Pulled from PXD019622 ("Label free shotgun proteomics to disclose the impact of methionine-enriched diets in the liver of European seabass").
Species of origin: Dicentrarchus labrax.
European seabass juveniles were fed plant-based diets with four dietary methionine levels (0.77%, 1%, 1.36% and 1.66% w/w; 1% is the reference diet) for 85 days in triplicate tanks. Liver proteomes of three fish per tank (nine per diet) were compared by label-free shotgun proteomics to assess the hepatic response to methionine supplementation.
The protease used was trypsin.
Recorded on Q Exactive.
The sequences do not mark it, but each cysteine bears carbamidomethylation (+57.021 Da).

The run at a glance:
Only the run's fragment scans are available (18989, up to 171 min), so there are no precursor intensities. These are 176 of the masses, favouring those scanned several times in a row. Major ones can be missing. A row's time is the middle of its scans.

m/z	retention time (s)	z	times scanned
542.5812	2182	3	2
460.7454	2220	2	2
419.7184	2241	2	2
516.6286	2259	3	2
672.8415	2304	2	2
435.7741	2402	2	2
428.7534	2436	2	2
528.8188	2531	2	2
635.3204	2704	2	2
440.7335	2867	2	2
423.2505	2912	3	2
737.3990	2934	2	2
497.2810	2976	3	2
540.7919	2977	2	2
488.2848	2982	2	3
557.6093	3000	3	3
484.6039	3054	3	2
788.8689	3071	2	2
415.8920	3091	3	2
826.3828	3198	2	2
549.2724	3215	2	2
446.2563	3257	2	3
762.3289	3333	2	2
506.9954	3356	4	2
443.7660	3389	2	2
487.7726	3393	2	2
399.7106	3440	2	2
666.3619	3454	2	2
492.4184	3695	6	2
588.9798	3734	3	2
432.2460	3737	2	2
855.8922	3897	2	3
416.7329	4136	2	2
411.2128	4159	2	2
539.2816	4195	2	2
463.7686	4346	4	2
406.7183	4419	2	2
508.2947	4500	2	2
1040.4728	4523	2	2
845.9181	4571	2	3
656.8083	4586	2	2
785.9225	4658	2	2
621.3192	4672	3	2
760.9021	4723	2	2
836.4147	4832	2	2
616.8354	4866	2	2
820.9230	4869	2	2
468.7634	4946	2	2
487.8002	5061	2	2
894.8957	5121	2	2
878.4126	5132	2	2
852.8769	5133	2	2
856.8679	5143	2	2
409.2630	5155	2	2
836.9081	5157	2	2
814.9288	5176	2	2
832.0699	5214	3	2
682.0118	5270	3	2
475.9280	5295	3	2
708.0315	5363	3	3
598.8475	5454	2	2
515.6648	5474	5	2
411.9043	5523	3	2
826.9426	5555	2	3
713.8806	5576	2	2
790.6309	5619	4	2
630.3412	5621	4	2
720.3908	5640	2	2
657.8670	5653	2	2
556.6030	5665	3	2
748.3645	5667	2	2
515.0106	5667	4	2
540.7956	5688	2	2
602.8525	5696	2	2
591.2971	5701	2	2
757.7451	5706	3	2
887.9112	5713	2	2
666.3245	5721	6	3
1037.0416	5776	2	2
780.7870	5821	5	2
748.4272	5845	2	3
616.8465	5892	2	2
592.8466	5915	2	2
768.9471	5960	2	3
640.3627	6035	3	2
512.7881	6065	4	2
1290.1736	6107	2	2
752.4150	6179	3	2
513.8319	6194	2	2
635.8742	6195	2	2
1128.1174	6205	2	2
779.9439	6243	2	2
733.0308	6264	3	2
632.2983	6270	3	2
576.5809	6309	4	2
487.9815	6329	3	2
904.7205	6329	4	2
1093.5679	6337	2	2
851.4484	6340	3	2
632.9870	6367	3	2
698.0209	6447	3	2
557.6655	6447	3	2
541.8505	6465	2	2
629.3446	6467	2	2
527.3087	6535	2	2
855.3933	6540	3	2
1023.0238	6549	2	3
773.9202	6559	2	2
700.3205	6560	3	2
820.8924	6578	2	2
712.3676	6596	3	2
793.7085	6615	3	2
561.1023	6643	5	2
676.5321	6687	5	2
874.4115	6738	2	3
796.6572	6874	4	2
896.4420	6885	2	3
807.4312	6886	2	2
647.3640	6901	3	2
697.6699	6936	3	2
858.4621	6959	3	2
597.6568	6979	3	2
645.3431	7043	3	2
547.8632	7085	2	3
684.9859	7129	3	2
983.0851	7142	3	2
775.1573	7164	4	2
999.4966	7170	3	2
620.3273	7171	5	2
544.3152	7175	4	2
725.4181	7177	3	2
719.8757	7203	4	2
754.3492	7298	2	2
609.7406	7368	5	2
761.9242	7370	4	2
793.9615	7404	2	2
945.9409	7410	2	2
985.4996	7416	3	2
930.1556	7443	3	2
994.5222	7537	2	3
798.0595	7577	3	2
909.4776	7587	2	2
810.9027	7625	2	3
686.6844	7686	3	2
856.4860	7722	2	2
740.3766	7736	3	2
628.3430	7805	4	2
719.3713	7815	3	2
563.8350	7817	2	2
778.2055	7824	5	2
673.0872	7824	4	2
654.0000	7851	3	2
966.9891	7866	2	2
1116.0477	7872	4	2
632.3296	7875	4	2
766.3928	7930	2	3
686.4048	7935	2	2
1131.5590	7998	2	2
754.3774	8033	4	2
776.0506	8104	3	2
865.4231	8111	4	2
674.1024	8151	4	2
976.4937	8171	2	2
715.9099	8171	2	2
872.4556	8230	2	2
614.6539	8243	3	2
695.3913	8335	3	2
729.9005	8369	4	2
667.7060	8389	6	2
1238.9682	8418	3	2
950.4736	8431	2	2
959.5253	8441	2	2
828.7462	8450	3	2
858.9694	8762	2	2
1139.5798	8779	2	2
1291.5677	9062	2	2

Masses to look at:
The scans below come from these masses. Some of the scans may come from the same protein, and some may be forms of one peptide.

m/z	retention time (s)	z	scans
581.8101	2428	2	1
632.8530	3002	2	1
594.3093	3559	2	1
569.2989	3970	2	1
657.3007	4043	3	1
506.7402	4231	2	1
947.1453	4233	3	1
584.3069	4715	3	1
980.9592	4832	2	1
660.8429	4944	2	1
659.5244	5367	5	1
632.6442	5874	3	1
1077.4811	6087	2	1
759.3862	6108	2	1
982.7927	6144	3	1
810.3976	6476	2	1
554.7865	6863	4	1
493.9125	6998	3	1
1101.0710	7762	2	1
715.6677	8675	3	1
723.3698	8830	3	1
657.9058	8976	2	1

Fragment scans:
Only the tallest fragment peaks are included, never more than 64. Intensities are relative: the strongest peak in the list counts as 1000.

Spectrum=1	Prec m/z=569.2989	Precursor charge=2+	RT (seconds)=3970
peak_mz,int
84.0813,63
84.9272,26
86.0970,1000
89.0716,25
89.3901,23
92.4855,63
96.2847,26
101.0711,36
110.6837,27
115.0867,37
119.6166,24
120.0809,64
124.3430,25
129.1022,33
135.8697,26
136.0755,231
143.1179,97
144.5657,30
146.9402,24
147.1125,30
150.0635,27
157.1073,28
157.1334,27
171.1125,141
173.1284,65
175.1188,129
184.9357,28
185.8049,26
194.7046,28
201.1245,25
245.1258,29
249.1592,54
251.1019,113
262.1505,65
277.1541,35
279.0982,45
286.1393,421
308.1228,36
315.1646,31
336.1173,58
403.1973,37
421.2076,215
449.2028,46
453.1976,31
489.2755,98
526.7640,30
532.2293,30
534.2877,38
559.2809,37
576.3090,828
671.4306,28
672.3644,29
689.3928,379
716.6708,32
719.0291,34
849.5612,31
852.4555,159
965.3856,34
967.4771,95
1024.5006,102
Ions assigned: y1 = 175.1188 | y2 = 262.1505 | y4 = 489.2755 | y5 = 576.3090 | y6 = 689.3928 | y7 = 852.4555 | y8 = 967.4771 | y9 = 1024.5006 | b2 = 171.1125 | b3 = 286.1393 | b4 = 449.2028 | y1-H2O = 157.1073 | y2-NH3 = 245.1258 | y5-NH3 = 559.2809 | y6-NH3 = 672.3644 | a2 = 143.1179 | a4 = 421.2076 | internal-IS-CO = 173.1284 | internal-IS = 201.1245 | internal-YI-CO = 249.1592 | internal-DY-CO = 251.1019 | internal-YI = 277.1541 | internal-DY = 279.0982 | internal-ISN = 315.1646 | internal-GDY = 336.1173 | immonium L/I = 86.0970 | immonium Y = 136.0755
Shortlist:
1) LGDYISNLSR (secure, 99%)

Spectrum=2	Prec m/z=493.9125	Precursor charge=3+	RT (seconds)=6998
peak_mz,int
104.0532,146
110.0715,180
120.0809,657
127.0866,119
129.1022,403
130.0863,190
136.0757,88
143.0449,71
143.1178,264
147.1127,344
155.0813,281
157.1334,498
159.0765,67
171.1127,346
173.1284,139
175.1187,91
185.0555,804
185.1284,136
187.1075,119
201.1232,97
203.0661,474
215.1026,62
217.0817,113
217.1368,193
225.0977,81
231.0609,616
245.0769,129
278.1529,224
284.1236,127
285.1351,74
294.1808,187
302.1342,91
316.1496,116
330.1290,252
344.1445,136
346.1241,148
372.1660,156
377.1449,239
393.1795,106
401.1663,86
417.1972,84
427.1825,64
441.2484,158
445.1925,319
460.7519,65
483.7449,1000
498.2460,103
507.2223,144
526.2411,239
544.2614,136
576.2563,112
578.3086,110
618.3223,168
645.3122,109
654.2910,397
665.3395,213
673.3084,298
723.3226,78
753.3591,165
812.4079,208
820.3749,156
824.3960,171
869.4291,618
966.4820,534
Ions assigned: y1 = 147.1127 | y2 = 294.1808 | y3 = 441.2484 | y4 = 578.3086 | y5 = 665.3395 | y6 = 812.4079 | y7 = 869.4291 | y8 = 966.4820 | y8²⁺ = 483.7449 | b2 = 231.0609 | b3 = 330.1290 | b4 = 401.1663 | y1-H2O = 129.1022 | y1-NH3 = 130.0863 | a2 = 203.0661 | a3 = 302.1342 | internal-PG-CO = 127.0866 | internal-VA-CO = 143.1178 | internal-PG = 155.0813 | internal-AL-CO = 157.1334 | internal-VA = 171.1127 | internal-AL = 185.1284 | internal-DV-CO = 187.1075 | internal-DV = 215.1026 | internal-SH = 225.0977 | internal-HF = 285.1351 | internal-FSH = 372.1660 | internal-PGFSH = 526.2411 | internal-PGFSHF = 673.3084 | immonium H = 110.0715 | immonium F = 120.0809
Shortlist:
1) DDVALPGFSHFFK (secure, 99%)

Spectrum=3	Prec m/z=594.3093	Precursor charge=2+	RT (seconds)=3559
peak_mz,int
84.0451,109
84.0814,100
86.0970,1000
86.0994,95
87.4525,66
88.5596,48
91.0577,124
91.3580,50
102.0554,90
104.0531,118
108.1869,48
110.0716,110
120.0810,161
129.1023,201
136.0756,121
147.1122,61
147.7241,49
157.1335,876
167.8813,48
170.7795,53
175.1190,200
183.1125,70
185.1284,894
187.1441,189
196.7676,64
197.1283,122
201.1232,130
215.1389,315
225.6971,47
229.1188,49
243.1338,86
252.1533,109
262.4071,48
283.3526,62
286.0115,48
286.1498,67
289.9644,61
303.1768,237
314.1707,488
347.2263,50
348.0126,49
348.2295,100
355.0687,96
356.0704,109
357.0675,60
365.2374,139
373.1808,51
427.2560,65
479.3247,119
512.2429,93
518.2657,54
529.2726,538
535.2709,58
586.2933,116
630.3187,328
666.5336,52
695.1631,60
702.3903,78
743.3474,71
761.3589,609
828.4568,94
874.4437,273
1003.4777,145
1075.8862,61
Ions assigned: y1 = 175.1190 | y2 = 303.1768 | y4 = 529.2726 | y5 = 630.3187 | y6 = 761.3589 | y7 = 874.4437 | y8 = 1003.4777 | b2 = 185.1284 | b3 = 314.1707 | b4 = 427.2560 | y2-NH3 = 286.1498 | y4-NH3 = 512.2429 | y6-H2O = 743.3474 | a2 = 157.1335 | internal-LE-CO = 215.1389 | internal-LE = 243.1338 | immonium E-H2O = 84.0451 | immonium L/I = 86.0970 | immonium E = 102.0554 | immonium M = 104.0531
Shortlist:
1) ALEIMTPEQR (secure, 99%)

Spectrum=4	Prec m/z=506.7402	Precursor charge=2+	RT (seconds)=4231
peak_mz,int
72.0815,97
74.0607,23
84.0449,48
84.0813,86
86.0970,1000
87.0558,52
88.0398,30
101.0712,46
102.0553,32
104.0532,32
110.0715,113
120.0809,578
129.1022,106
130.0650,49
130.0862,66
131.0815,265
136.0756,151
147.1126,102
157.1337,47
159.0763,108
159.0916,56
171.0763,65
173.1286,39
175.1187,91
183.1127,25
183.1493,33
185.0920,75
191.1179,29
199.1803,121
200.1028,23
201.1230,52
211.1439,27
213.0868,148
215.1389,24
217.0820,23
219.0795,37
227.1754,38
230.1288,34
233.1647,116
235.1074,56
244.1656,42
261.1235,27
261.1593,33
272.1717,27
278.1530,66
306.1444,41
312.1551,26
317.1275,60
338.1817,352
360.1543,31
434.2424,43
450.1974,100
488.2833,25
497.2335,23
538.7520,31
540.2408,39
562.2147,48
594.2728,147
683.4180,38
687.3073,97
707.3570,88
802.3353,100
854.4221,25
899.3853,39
Ions assigned: y1 = 175.1187 | y2 = 338.1817 | y4 = 540.2408 | y5 = 687.3073 | y6 = 802.3353 | y7 = 899.3853 | y7²⁺ = 450.1974 | b2 = 211.1439 | a2 = 183.1493 | internal-PD-CO = 185.0920 | internal-PD = 213.0868 | internal-FS = 235.1074 | internal-PDF = 360.1543 | internal-PDFSD = 562.2147 | immonium L/I = 86.0970 | immonium D = 88.0398 | immonium F = 120.0809 | immonium Y = 136.0756
Shortlist:
1) IPDFSDYR (secure, 99%)

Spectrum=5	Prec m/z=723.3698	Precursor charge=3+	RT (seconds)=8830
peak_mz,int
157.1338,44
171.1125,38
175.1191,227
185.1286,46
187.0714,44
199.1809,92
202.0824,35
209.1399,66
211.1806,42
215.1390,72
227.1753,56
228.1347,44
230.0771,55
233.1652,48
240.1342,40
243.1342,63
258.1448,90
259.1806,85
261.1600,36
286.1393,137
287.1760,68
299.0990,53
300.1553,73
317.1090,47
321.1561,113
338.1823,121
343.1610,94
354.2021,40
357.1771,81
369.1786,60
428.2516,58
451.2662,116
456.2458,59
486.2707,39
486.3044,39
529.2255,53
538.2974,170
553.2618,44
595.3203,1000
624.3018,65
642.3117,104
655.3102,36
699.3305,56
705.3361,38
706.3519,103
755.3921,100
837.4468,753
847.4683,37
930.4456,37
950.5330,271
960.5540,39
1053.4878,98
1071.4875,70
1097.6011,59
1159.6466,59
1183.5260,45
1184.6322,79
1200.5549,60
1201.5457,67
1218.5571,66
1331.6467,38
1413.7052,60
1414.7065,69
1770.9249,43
Ions assigned: y1 = 175.1191 | y2 = 338.1823 | y3 = 451.2662 | y4 = 538.2974 | y5 = 595.3203 | y7 = 837.4468 | y8 = 950.5330 | y9 = 1097.6011 | y10 = 1184.6322 | y12 = 1413.7052 | b3 = 286.1393 | b4 = 343.1610 | b5 = 456.2458 | b7 = 642.3117 | b8 = 755.3921 | b11 = 1071.4875 | b12 = 1218.5571 | b13 = 1331.6467 | y2-NH3 = 321.1561 | y6-H2O = 706.3519 | b6-H2O = 553.2618 | b7-H2O = 624.3018 | b11-H2O = 1053.4878 | b12-H2O = 1200.5549 | b12-NH3 = 1201.5457 | a3 = 258.1448 | a5 = 428.2516 | internal-AI-CO = 157.1338 | internal-GI = 171.1125 | internal-AI = 185.1286 | internal-DA = 187.0714 | internal-LL-CO = 199.1809 | internal-ND-CO = 202.0824 | internal-LE-CO = 215.1390 | internal-LL = 227.1753 | internal-IN = 228.1347 | internal-ND = 230.0771 | internal-FL-CO = 233.1652 | internal-LE = 243.1342 | internal-FL = 261.1600 | internal-NDS-H2O = 299.0990 | internal-LDA = 300.1553 | internal-NDS = 317.1090 | internal-GLDA = 357.1771 | y12 13C = 1414.7065
Shortlist:
1) DGIGLDAINDSFLLEGSIYR (secure, 99%)

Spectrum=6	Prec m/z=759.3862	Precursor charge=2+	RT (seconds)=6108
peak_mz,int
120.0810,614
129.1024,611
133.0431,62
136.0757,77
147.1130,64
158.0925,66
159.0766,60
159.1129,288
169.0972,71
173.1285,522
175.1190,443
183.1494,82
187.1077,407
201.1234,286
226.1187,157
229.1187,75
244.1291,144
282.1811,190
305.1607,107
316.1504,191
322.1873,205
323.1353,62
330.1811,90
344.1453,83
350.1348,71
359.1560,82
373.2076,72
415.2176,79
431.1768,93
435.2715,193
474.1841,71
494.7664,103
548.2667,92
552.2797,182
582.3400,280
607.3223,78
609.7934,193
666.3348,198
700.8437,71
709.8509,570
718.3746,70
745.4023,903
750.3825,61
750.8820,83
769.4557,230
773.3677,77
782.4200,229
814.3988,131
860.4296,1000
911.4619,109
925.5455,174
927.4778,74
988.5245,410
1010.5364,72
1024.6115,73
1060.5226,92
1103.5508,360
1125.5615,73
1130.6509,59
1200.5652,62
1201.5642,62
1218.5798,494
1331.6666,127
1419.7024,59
Ions assigned: y1 = 175.1190 | y2 = 322.1873 | y3 = 435.2715 | y4 = 582.3400 | y5 = 745.4023 | y6 = 860.4296 | y7 = 988.5245 | y7²⁺ = 494.7664 | y8 = 1103.5508 | y8²⁺ = 552.2797 | y9 = 1218.5798 | y9²⁺ = 609.7934 | y10 = 1331.6666 | y10²⁺ = 666.3348 | y11²⁺ = 709.8509 | b2 = 187.1077 | b4 = 415.2176 | b7 = 773.3677 | y1-NH3 = 158.0925 | y2-NH3 = 305.1607 | y9-H2O = 1200.5652 | y11-H2O²⁺ = 700.8437 | b2-H2O = 169.0972 | b3-H2O = 282.1811 | a2 = 159.1129 | parent-H2O²⁺ = 750.3825 | internal-SL-CO = 173.1285 | internal-SL = 201.1234 | internal-LD = 229.1187 | internal-DK = 244.1291 | internal-SLD = 316.1504 | internal-LDD = 344.1453 | internal-DDK = 359.1560 | internal-SLDD = 431.1768 | internal-DDKD = 474.1841 | immonium F = 120.0810 | immonium Y = 136.0757 | parent-H2O²⁺ 13C = 750.8820 | y9-H2O 13C = 1201.5642
Shortlist:
1) VSLDDKDYFLFR (secure, 99%)

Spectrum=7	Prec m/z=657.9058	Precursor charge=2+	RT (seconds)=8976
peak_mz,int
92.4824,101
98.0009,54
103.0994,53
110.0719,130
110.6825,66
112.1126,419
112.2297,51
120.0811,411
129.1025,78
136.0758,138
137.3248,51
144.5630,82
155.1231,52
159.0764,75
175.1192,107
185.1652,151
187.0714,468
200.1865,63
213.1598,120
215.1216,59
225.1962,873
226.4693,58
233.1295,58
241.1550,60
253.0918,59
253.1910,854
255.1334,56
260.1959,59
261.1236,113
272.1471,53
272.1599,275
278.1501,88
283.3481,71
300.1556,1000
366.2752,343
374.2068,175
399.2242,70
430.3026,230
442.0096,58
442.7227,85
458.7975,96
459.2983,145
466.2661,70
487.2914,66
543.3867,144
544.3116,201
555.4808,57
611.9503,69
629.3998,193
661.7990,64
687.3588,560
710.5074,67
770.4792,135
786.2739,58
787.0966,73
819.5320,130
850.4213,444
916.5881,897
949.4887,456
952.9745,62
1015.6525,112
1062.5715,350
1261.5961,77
Ions assigned: y2 = 260.1959 | y4 = 430.3026 | y5 = 543.3867 | y7 = 819.5320 | y8 = 916.5881 | y8²⁺ = 458.7975 | y9 = 1015.6525 | b2 = 187.0714 | b3 = 300.1556 | b4 = 399.2242 | y1-H2O = 129.1025 | a2 = 159.0764 | a3 = 272.1599 | internal-PYL = 374.2068 | internal-PYLL = 487.2914 | internal-PYLLG = 544.3116 | immonium Y = 136.0758
Shortlist:
1) DAIVPYLLGLLK (secure, 99%)

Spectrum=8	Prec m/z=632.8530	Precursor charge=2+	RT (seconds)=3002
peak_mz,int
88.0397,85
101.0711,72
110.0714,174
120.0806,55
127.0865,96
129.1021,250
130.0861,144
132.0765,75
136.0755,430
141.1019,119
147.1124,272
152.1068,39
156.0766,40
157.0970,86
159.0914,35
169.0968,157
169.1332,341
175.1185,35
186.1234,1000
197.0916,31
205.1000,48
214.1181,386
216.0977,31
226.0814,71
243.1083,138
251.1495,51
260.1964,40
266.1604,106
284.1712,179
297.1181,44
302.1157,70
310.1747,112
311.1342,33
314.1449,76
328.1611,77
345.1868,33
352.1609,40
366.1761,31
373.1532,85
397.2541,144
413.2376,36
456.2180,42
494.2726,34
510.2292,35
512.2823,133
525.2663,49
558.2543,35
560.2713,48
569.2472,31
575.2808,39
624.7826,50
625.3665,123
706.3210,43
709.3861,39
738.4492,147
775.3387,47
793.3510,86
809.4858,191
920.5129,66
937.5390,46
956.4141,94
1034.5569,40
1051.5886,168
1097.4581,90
Ions assigned: y1 = 147.1124 | y2 = 284.1712 | y3 = 397.2541 | y4 = 512.2823 | y5 = 625.3665 | y6 = 738.4492 | y7 = 809.4858 | y8 = 937.5390 | y9 = 1051.5886 | b2 = 214.1181 | b3 = 328.1611 | b4 = 456.2180 | y1-H2O = 129.1021 | y1-NH3 = 130.0861 | y2-H2O = 266.1604 | y4-H2O = 494.2726 | y8-NH3 = 920.5129 | y9-NH3 = 1034.5569 | b2-NH3 = 197.0916 | b3-NH3 = 311.1342 | b5-NH3 = 510.2292 | a2 = 186.1234 | internal-NQ = 243.1083 | internal-LH = 251.1495 | internal-NQA = 314.1449 | internal-DLH = 366.1761 | internal-ALLD = 413.2376 | immonium D = 88.0397 | immonium Q = 101.0711 | immonium H = 110.0714
Shortlist:
1) NVNQALLDLHK (secure, 99%)

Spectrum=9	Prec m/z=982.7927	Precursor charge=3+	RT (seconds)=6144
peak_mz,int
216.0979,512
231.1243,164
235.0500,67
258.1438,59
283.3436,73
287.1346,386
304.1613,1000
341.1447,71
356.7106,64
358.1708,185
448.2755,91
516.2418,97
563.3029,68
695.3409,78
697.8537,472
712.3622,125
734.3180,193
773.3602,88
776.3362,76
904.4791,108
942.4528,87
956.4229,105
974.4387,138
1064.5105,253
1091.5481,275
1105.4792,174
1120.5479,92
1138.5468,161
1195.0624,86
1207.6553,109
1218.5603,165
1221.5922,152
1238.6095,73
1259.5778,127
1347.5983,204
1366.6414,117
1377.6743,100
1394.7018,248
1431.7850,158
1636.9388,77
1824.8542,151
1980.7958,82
Ions assigned: y2 = 304.1613 | y4 = 516.2418 | y6 = 712.3622 | y12 = 1394.7018 | y12²⁺ = 697.8537 | y16²⁺ = 942.4528 | y18²⁺ = 1064.5105 | y20²⁺ = 1195.0624 | y21²⁺ = 1259.5778 | b2 = 216.0979 | b3 = 287.1346 | b4 = 358.1708 | y6-NH3 = 695.3409 | y12-NH3 = 1377.6743 | b4-NH3 = 341.1447 | internal-PFCTID = 734.3180
Shortlist:
1) SQAAAENFPFCTIDPNESRVPVPDER (probable, 90%)

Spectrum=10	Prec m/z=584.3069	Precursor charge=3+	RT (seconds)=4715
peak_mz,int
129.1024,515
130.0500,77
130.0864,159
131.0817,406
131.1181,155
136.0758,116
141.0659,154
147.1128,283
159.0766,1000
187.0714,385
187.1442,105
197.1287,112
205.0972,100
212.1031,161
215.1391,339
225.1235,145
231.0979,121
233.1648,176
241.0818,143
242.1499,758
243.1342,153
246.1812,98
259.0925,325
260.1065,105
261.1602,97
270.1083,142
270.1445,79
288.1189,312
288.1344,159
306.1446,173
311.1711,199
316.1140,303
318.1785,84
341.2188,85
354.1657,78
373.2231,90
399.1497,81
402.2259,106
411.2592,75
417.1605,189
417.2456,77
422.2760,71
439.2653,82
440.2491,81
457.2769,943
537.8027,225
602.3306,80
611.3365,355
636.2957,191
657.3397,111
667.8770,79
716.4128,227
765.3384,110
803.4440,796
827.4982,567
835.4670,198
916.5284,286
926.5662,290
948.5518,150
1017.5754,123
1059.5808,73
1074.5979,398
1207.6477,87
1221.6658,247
Ions assigned: y1 = 147.1128 | y2 = 246.1812 | y4 = 457.2769 | y6 = 716.4128 | y7 = 803.4440 | y7²⁺ = 402.2259 | y8 = 916.5284 | y9 = 1017.5754 | y10 = 1074.5979 | y10²⁺ = 537.8027 | y11 = 1221.6658 | y11²⁺ = 611.3365 | y12²⁺ = 667.8770 | b2 = 159.0766 | b3 = 288.1189 | b4 = 417.1605 | y1-H2O = 129.1024 | y1-NH3 = 130.0864 | y4-H2O = 439.2653 | y4-NH3 = 440.2491 | y11-H2O²⁺ = 602.3306 | b2-H2O = 141.0659 | b3-H2O = 270.1083 | b4-H2O = 399.1497 | a2 = 131.0817 | internal-GE = 187.0714 | internal-TI-CO = 187.1442 | internal-TI-H2O = 197.1287 | internal-FG = 205.0972 | internal-PN = 212.1031 | internal-TI = 215.1391 | internal-EI-H2O = 225.1235 | internal-EE-CO = 231.0979 | internal-IF-CO = 233.1648 | internal-EE-H2O = 241.0818 | internal-EI = 243.1342 | internal-EE = 259.0925 | internal-IF = 261.1602 | internal-FGT-H2O = 288.1344 | internal-FGT = 306.1446 | internal-PNV = 311.1711 | internal-GEE = 316.1140 | internal-IFG = 318.1785
Shortlist:
1) TGEEIFGTISMKPNVK (secure, 99%)

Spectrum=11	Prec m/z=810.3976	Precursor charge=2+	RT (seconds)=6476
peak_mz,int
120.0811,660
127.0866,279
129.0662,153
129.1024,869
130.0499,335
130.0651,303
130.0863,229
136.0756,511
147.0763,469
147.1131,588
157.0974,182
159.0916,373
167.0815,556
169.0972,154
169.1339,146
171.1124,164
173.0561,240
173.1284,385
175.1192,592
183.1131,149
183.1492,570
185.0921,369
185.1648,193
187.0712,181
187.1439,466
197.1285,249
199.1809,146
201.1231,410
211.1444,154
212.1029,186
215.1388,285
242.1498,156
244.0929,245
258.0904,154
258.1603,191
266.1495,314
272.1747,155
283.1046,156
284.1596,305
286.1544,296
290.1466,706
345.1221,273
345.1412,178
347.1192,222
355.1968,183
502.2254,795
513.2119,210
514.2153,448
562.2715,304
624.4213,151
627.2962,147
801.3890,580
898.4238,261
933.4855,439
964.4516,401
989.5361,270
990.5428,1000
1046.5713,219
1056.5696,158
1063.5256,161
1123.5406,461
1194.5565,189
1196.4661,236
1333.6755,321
Ions assigned: no assignments
Shortlist: not identified

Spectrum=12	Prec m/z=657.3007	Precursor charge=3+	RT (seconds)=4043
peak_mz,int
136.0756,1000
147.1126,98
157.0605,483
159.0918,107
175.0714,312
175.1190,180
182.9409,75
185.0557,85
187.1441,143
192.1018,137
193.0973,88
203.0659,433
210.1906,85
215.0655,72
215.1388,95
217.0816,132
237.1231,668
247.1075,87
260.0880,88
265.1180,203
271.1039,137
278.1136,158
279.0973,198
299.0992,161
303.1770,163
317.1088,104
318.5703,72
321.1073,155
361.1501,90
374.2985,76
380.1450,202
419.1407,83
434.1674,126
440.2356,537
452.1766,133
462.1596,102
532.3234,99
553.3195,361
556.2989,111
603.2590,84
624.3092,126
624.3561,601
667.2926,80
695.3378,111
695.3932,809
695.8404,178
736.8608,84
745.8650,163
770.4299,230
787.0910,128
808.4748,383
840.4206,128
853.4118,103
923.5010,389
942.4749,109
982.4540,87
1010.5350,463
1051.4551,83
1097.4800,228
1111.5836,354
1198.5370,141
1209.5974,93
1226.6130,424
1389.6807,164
Ions assigned: y1 = 175.1190 | y2 = 303.1770 | y3 = 440.2356 | y4 = 553.3195 | y5 = 624.3561 | y6 = 695.3932 | y7 = 808.4748 | y8 = 923.5010 | y9 = 1010.5350 | y10 = 1111.5836 | y10²⁺ = 556.2989 | y11 = 1226.6130 | y12 = 1389.6807 | y12²⁺ = 695.3378 | y13²⁺ = 745.8650 | b2 = 203.0659 | b3 = 260.0880 | b4 = 317.1088 | y13-H2O²⁺ = 736.8608 | b2-H2O = 185.0557 | b4-H2O = 299.0992 | b5-H2O = 462.1596 | a2 = 175.0714 | internal-DT = 217.0816 | internal-YT-CO = 237.1231 | internal-YT-H2O = 247.1075 | internal-YT = 265.1180 | internal-GGY = 278.1136 | internal-YD = 279.0973 | internal-TYD = 380.1450 | internal-DTSD = 419.1407 | immonium Y = 136.0756 | y12²⁺ 13C = 695.8404
Shortlist:
1) SDGGYTYDTSDLAALHQR (secure, 99%)

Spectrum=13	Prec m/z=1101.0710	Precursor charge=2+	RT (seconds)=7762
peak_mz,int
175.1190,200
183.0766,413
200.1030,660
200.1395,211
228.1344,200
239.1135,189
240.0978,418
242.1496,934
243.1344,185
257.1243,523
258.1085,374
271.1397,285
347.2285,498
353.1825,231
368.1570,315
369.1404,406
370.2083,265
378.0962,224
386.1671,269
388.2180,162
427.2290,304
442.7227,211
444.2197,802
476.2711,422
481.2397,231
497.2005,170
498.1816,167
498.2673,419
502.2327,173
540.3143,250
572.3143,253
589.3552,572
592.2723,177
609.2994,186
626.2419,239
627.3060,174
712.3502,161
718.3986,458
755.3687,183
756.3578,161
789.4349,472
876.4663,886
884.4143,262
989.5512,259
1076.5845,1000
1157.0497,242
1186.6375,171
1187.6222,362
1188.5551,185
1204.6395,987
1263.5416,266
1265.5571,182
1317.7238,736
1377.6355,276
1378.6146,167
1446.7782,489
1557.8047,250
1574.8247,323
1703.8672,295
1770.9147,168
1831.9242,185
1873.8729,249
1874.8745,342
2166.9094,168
Ions assigned: y3 = 347.2285 | y4 = 476.2711 | y5 = 589.3552 | y6 = 718.3986 | y7 = 789.4349 | y8 = 876.4663 | y9 = 989.5512 | y10 = 1076.5845 | y11 = 1204.6395 | y12 = 1317.7238 | y13 = 1446.7782 | y14 = 1574.8247 | y15 = 1703.8672 | y16 = 1831.9242 | b2 = 242.1496 | b3 = 370.2083 | b4 = 498.2673 | b5 = 627.3060 | b6 = 755.3687 | b7 = 884.4143 | y11-H2O = 1186.6375 | y11-NH3 = 1187.6222 | y14-NH3 = 1557.8047 | b3-NH3 = 353.1825 | b4-NH3 = 481.2397 | b5-H2O = 609.2994 | internal-QE-H2O = 240.0978 | internal-EI = 243.1344 | internal-QQ = 257.1243 | internal-QE = 258.1085 | internal-QQE-H2O = 368.1570 | internal-QQE = 386.1671
Shortlist:
1) LQQQEQEIQSLSAEIESLK (secure, 99%)

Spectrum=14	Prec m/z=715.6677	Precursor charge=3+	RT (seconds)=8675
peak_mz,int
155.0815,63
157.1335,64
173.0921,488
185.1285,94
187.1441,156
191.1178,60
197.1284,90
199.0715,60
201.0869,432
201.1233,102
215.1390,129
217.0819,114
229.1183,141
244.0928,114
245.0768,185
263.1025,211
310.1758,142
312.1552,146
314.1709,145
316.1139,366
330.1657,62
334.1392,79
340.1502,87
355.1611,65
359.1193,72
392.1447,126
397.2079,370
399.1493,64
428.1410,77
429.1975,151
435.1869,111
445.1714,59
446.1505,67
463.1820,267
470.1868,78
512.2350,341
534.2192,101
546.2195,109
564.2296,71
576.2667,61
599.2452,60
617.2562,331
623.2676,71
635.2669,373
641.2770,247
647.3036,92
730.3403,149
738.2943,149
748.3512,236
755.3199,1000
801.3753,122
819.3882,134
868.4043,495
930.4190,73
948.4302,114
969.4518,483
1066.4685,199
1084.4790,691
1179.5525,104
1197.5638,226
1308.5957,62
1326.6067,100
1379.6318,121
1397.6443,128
Ions assigned: no assignments
Shortlist: no peptide assigned

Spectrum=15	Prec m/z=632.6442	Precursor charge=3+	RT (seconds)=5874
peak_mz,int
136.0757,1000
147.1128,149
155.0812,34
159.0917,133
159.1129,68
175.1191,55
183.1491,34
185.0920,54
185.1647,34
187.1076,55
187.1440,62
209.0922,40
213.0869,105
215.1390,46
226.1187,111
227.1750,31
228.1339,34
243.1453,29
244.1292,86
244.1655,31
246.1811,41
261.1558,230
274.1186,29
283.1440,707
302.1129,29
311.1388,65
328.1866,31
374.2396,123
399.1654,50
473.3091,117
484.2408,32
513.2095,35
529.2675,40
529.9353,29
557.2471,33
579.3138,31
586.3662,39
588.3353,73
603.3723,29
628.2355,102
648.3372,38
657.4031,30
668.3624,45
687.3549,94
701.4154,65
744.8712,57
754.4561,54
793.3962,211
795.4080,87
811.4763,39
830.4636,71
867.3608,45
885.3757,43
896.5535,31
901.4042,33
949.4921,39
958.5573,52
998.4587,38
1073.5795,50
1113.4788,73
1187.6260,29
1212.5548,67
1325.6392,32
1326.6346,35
Ions assigned: y1 = 147.1128 | y2 = 261.1558 | y3 = 374.2396 | y4 = 473.3091 | y5 = 588.3353 | y6 = 701.4154 | y7 = 830.4636 | y8 = 958.5573 | y9 = 1073.5795 | y10 = 1187.6260 | y11²⁺ = 687.3549 | y12²⁺ = 744.8712 | y13²⁺ = 793.3962 | y13³⁺ = 529.2675 | b2 = 311.1388 | y2-H2O = 243.1453 | y2-NH3 = 244.1292 | a2 = 283.1440 | internal-PD-CO = 185.0920 | internal-PD = 213.0869 | internal-LN = 228.1339 | internal-DW-CO = 274.1186 | internal-DW = 302.1129 | internal-IDV = 328.1866 | internal-PDW = 399.1654 | internal-PDWN = 513.2095 | internal-PDWND = 628.2355 | immonium Y = 136.0757 | immonium W = 159.0917
Shortlist:
1) FYPDWNDKEIDVLNK (secure, 99%)

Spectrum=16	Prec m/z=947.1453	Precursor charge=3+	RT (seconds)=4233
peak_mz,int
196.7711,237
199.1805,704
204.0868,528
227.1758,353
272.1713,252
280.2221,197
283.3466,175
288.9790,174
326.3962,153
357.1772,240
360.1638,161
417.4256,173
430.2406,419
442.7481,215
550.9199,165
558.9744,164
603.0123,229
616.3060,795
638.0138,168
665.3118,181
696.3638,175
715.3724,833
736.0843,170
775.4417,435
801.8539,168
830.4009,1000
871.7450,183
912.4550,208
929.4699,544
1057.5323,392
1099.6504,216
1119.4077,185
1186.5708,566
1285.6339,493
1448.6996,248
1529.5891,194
Ions assigned: y2 = 272.1713 | y4 = 430.2406 | y6 = 616.3060 | y7 = 715.3724 | y8 = 830.4009 | y9 = 929.4699 | y10 = 1057.5323 | y11 = 1186.5708 | y12 = 1285.6339 | y13 = 1448.6996 | b2 = 227.1758 | b13²⁺ = 696.3638 | b7-H2O = 775.4417 | a2 = 199.1805 | internal-VEQ = 357.1772
Shortlist:
1) IITAEKHPDADSLYVEQVDVGEASPR (probable, 90%)

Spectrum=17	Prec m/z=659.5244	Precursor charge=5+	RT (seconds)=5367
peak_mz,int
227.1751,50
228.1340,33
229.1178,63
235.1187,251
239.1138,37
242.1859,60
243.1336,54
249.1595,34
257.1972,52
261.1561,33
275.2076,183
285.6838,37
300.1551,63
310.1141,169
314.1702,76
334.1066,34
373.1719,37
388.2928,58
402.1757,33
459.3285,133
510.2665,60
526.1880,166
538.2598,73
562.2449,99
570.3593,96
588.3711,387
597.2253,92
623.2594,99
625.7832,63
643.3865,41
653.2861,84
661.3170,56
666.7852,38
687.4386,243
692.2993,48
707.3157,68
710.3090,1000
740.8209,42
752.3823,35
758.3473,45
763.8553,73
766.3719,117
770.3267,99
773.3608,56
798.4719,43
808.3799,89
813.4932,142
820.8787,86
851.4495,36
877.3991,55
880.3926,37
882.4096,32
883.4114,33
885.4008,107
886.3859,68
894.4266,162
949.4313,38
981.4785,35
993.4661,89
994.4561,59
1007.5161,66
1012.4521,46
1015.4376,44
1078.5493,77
Ions assigned: y2 = 275.2076 | y3 = 388.2928 | y4 = 459.3285 | y5 = 588.3711 | y6 = 687.4386 | y14²⁺ = 851.4495 | b5 = 538.2598 | b7 = 710.3090 | b12²⁺ = 666.7852 | y2-H2O = 257.1972 | y5-H2O = 570.3593 | y5-H2O²⁺ = 285.6838 | y7-NH3 = 798.4719 | b7-H2O = 692.2993 | a5 = 510.2665 | internal-VEA = 300.1551 | internal-HGD = 310.1141 | internal-EAI = 314.1702 | internal-THY = 402.1757 | internal-PHLCD = 623.2594 | internal-PHLCDF = 770.3267
Shortlist:
1) LASEHGDPHLCDFLETHYLNEQVEAIKK (probable, 90%)

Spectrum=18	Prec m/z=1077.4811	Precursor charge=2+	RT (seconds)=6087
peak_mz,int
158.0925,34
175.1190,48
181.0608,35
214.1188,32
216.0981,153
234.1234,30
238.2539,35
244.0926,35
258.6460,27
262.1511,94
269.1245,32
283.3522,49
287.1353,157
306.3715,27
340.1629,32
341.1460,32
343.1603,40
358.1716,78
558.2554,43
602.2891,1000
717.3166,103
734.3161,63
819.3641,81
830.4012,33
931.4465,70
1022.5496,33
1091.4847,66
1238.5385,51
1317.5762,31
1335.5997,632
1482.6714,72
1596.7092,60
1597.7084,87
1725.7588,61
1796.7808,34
Compared with scan 9, this peptide measures about 792.41 Da lighter. Shared peaks include that scan's b2, b3 and b4. Moved by the same mass: scan 9's y12 to 602.2891 (y5 here).
Ions assigned: y1 = 175.1190 | y2 = 262.1511 | y5 = 602.2891 | y6 = 717.3166 | y7 = 830.4012 | y8 = 931.4465 | y9 = 1091.4847 | y10 = 1238.5385 | y11 = 1335.5997 | y12 = 1482.6714 | y13 = 1596.7092 | y14 = 1725.7588 | y15 = 1796.7808 | b2 = 216.0981 | b3 = 287.1353 | b4 = 358.1716 | b6 = 558.2554 | b8 = 819.3641 | y1-NH3 = 158.0925 | b3-H2O = 269.1245 | b4-H2O = 340.1629 | b4-NH3 = 341.1460 | internal-AAA = 214.1188 | internal-EN = 244.0926 | internal-AAAE = 343.1603 | internal-PFCTID = 734.3161 | y13 13C = 1597.7084
Shortlist:
1) SQAAAENFPFCTIDPNESR (secure, 99%)

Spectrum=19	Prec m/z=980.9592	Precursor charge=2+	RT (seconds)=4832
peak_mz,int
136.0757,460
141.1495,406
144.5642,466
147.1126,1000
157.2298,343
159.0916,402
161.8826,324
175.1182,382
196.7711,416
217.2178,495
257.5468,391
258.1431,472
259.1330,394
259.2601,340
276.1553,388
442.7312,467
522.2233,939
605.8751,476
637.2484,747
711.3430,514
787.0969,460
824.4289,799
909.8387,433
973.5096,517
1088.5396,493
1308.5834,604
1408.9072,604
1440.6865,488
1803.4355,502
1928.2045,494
Ions assigned: no assignments
Shortlist: unknown

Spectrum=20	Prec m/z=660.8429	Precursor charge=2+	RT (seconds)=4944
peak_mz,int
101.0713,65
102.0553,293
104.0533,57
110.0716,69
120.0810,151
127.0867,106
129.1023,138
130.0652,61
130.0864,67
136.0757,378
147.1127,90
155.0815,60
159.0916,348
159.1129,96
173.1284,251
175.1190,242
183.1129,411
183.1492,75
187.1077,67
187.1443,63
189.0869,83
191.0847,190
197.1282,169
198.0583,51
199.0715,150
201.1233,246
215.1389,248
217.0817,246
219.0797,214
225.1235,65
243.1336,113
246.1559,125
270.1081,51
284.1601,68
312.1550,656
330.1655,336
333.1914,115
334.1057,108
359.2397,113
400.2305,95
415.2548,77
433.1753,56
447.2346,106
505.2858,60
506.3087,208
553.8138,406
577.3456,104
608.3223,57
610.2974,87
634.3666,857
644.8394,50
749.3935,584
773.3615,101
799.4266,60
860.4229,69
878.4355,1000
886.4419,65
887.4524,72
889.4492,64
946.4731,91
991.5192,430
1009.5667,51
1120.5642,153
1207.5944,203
Ions assigned: y1 = 175.1190 | y2 = 246.1559 | y3 = 359.2397 | y4 = 506.3087 | y5 = 577.3456 | y6 = 634.3666 | y7 = 749.3935 | y8 = 878.4355 | y9 = 991.5192 | y10 = 1120.5642 | y11 = 1207.5944 | b2 = 201.1233 | b3 = 330.1655 | y8-H2O = 860.4229 | b2-H2O = 183.1129 | b3-H2O = 312.1550 | a2 = 173.1284 | internal-SE-CO = 189.0869 | internal-SE-H2O = 199.0715 | internal-EI-CO = 215.1389 | internal-SE = 217.0817 | internal-EI-H2O = 225.1235 | internal-EI = 243.1336 | immonium E = 102.0553 | immonium F = 120.0810
Shortlist:
1) ISEIEDGAFLAR (secure, 99%)

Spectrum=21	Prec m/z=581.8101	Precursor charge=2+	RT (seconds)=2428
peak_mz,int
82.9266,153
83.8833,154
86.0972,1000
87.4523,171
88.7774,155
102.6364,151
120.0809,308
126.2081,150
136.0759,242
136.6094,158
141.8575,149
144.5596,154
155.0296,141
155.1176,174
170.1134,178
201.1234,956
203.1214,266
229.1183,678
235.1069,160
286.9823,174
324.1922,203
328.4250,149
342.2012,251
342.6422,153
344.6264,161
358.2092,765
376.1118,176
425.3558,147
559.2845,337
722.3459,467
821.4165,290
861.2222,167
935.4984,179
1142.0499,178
Ions assigned: y4 = 358.2092 | y6 = 559.2845 | y7 = 722.3459 | y8 = 821.4165 | b2 = 229.1183 | b3 = 342.2012 | b3-H2O = 324.1922 | a2 = 201.1234 | immonium L/I = 86.0972 | immonium Y = 136.0759
Shortlist:
1) EVLVYNSPGGK (secure, 99%)

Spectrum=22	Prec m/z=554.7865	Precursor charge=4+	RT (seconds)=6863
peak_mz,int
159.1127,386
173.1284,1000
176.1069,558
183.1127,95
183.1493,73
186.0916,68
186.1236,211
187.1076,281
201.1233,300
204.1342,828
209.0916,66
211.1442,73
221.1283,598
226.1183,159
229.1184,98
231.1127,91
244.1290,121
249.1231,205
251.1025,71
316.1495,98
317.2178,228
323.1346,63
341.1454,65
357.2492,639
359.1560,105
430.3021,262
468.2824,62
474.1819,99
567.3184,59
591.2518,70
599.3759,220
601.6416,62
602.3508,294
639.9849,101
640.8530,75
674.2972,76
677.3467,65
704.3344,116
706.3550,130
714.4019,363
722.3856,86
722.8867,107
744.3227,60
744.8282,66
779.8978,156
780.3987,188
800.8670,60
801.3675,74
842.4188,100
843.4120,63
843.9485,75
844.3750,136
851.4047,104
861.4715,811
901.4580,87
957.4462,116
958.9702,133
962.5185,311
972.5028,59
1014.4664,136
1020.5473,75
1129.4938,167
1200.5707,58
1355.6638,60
Compared with scan 6, the neutral mass is about 698.36 Da heavier. The peaks in common include that scan's b2. Shifted by that mass, divided by the ion's charge: that scan's y2 to 1020.5473 (y9 here), y7²⁺ to 843.9485 (y14²⁺ here), y8²⁺ to 901.4580 (y15²⁺ here), y9²⁺ to 958.9702 (y16²⁺ here).
Ions assigned: y2 = 204.1342 | y3 = 317.2178 | y3²⁺ = 159.1127 | y4 = 430.3021 | y6 = 602.3508 | y9 = 1020.5473 | y10²⁺ = 567.3184 | y11²⁺ = 640.8530 | y12²⁺ = 722.3856 | y13²⁺ = 779.8978 | y14²⁺ = 843.9485 | y15²⁺ = 901.4580 | y16²⁺ = 958.9702 | y17³⁺ = 677.3467 | y18³⁺ = 706.3550 | b2 = 187.1076 | y2-H2O = 186.1236 | internal-SLD = 316.1495 | internal-DDK = 359.1560 | internal-DDKD = 474.1819 | y12²⁺ 13C = 722.8867 | y13²⁺ 13C = 780.3987
Shortlist:
1) VSLDDKDYFLFRDGDILGK (secure, 99%)
Probably mixed in: FTFDLEPLK, 2+, precursor 555.30. Ions: b2 = 249.1231 | y3 = 357.2492 | y5 = 599.3759 | y6 = 714.4019 | y7 = 861.4715 | y8 = 962.5185

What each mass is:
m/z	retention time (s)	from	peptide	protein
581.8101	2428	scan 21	EVLVYNSPGGK	fdps
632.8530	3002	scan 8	NVNQALLDLHK	Ferritin (A0A8C4NT77)
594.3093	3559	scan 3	ALEIMTPEQR	fdps
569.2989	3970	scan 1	LGDYISNLSR	Ferritin (A0A8C4NT77)
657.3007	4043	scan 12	SDGGYTYDTSDLAALHQR	rars1
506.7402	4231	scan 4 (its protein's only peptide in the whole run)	IPDFSDYR	Cytochrome b-c1 complex subunit Rieske, mitochondrial (A0A8C4HYA7) (rests on one peptide)
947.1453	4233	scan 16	IITAEKHPDADSLYVEQVDVGEASPR	aimp1a
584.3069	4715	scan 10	TGEEIFGTISMKPNVK	prmt1
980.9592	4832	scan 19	unknown	-
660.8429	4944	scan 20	ISEIEDGAFLAR	erlin1
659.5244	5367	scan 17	LASEHGDPHLCDFLETHYLNEQVEAIKK	Ferritin (A0A8C4NT77)
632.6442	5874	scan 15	FYPDWNDKEIDVLNK	Obg like ATPase 1 (A0A8C4EGE8)
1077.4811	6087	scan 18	SQAAAENFPFCTIDPNESR	Obg like ATPase 1 (A0A8C4EGE8)
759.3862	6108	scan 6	VSLDDKDYFLFR	10 kDa heat shock protein, mitochondrial (A0A8K2A5H0)
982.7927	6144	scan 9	SQAAAENFPFCTIDPNESRVPVPDER	Obg like ATPase 1 (A0A8C4EGE8)
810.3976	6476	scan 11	unknown	-
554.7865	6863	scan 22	VSLDDKDYFLFRDGDILGK	10 kDa heat shock protein, mitochondrial (A0A8K2A5H0)
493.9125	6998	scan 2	DDVALPGFSHFFK	Ferritin (A0A8C4NT77)
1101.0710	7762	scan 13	LQQQEQEIQSLSAEIESLK	rars1
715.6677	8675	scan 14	unknown	-
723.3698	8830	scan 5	DGIGLDAINDSFLLEGSIYR	fdps
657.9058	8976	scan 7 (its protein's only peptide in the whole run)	DAIVPYLLGLLK	pi4kaa (rests on one peptide)

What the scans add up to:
- Scans 1, 2, 8 and 17: 4 peptides of Ferritin (LOC127355820, A0A8C4NT77). These scans cover residues 45-57 and 110-158 of its 180 residues.
- Scans 3, 5 and 21: 3 peptides of Farnesyl pyrophosphate synthase (fdps, A0A8C4EZ64). These scans cover residues 52-62, 127-146 and 279-288 of its 358 residues.
- Scans 6 and 22: 2 peptides of 10 kDa heat shock protein, mitochondrial (A0A8K2A5H0). These scans cover residues 78-96 of its 99 residues.
- Scans 9, 15 and 18: 3 peptides of Obg like ATPase 1 (A0A8C4EGE8). These scans cover residues 44-69 and 201-215 of its 369 residues.
- Scans 12 and 13: 2 peptides of Arginine--tRNA ligase, cytoplasmic (rars1, A0A8C4GW49). These scans cover residues 42-60 and 408-425 of its 690 residues.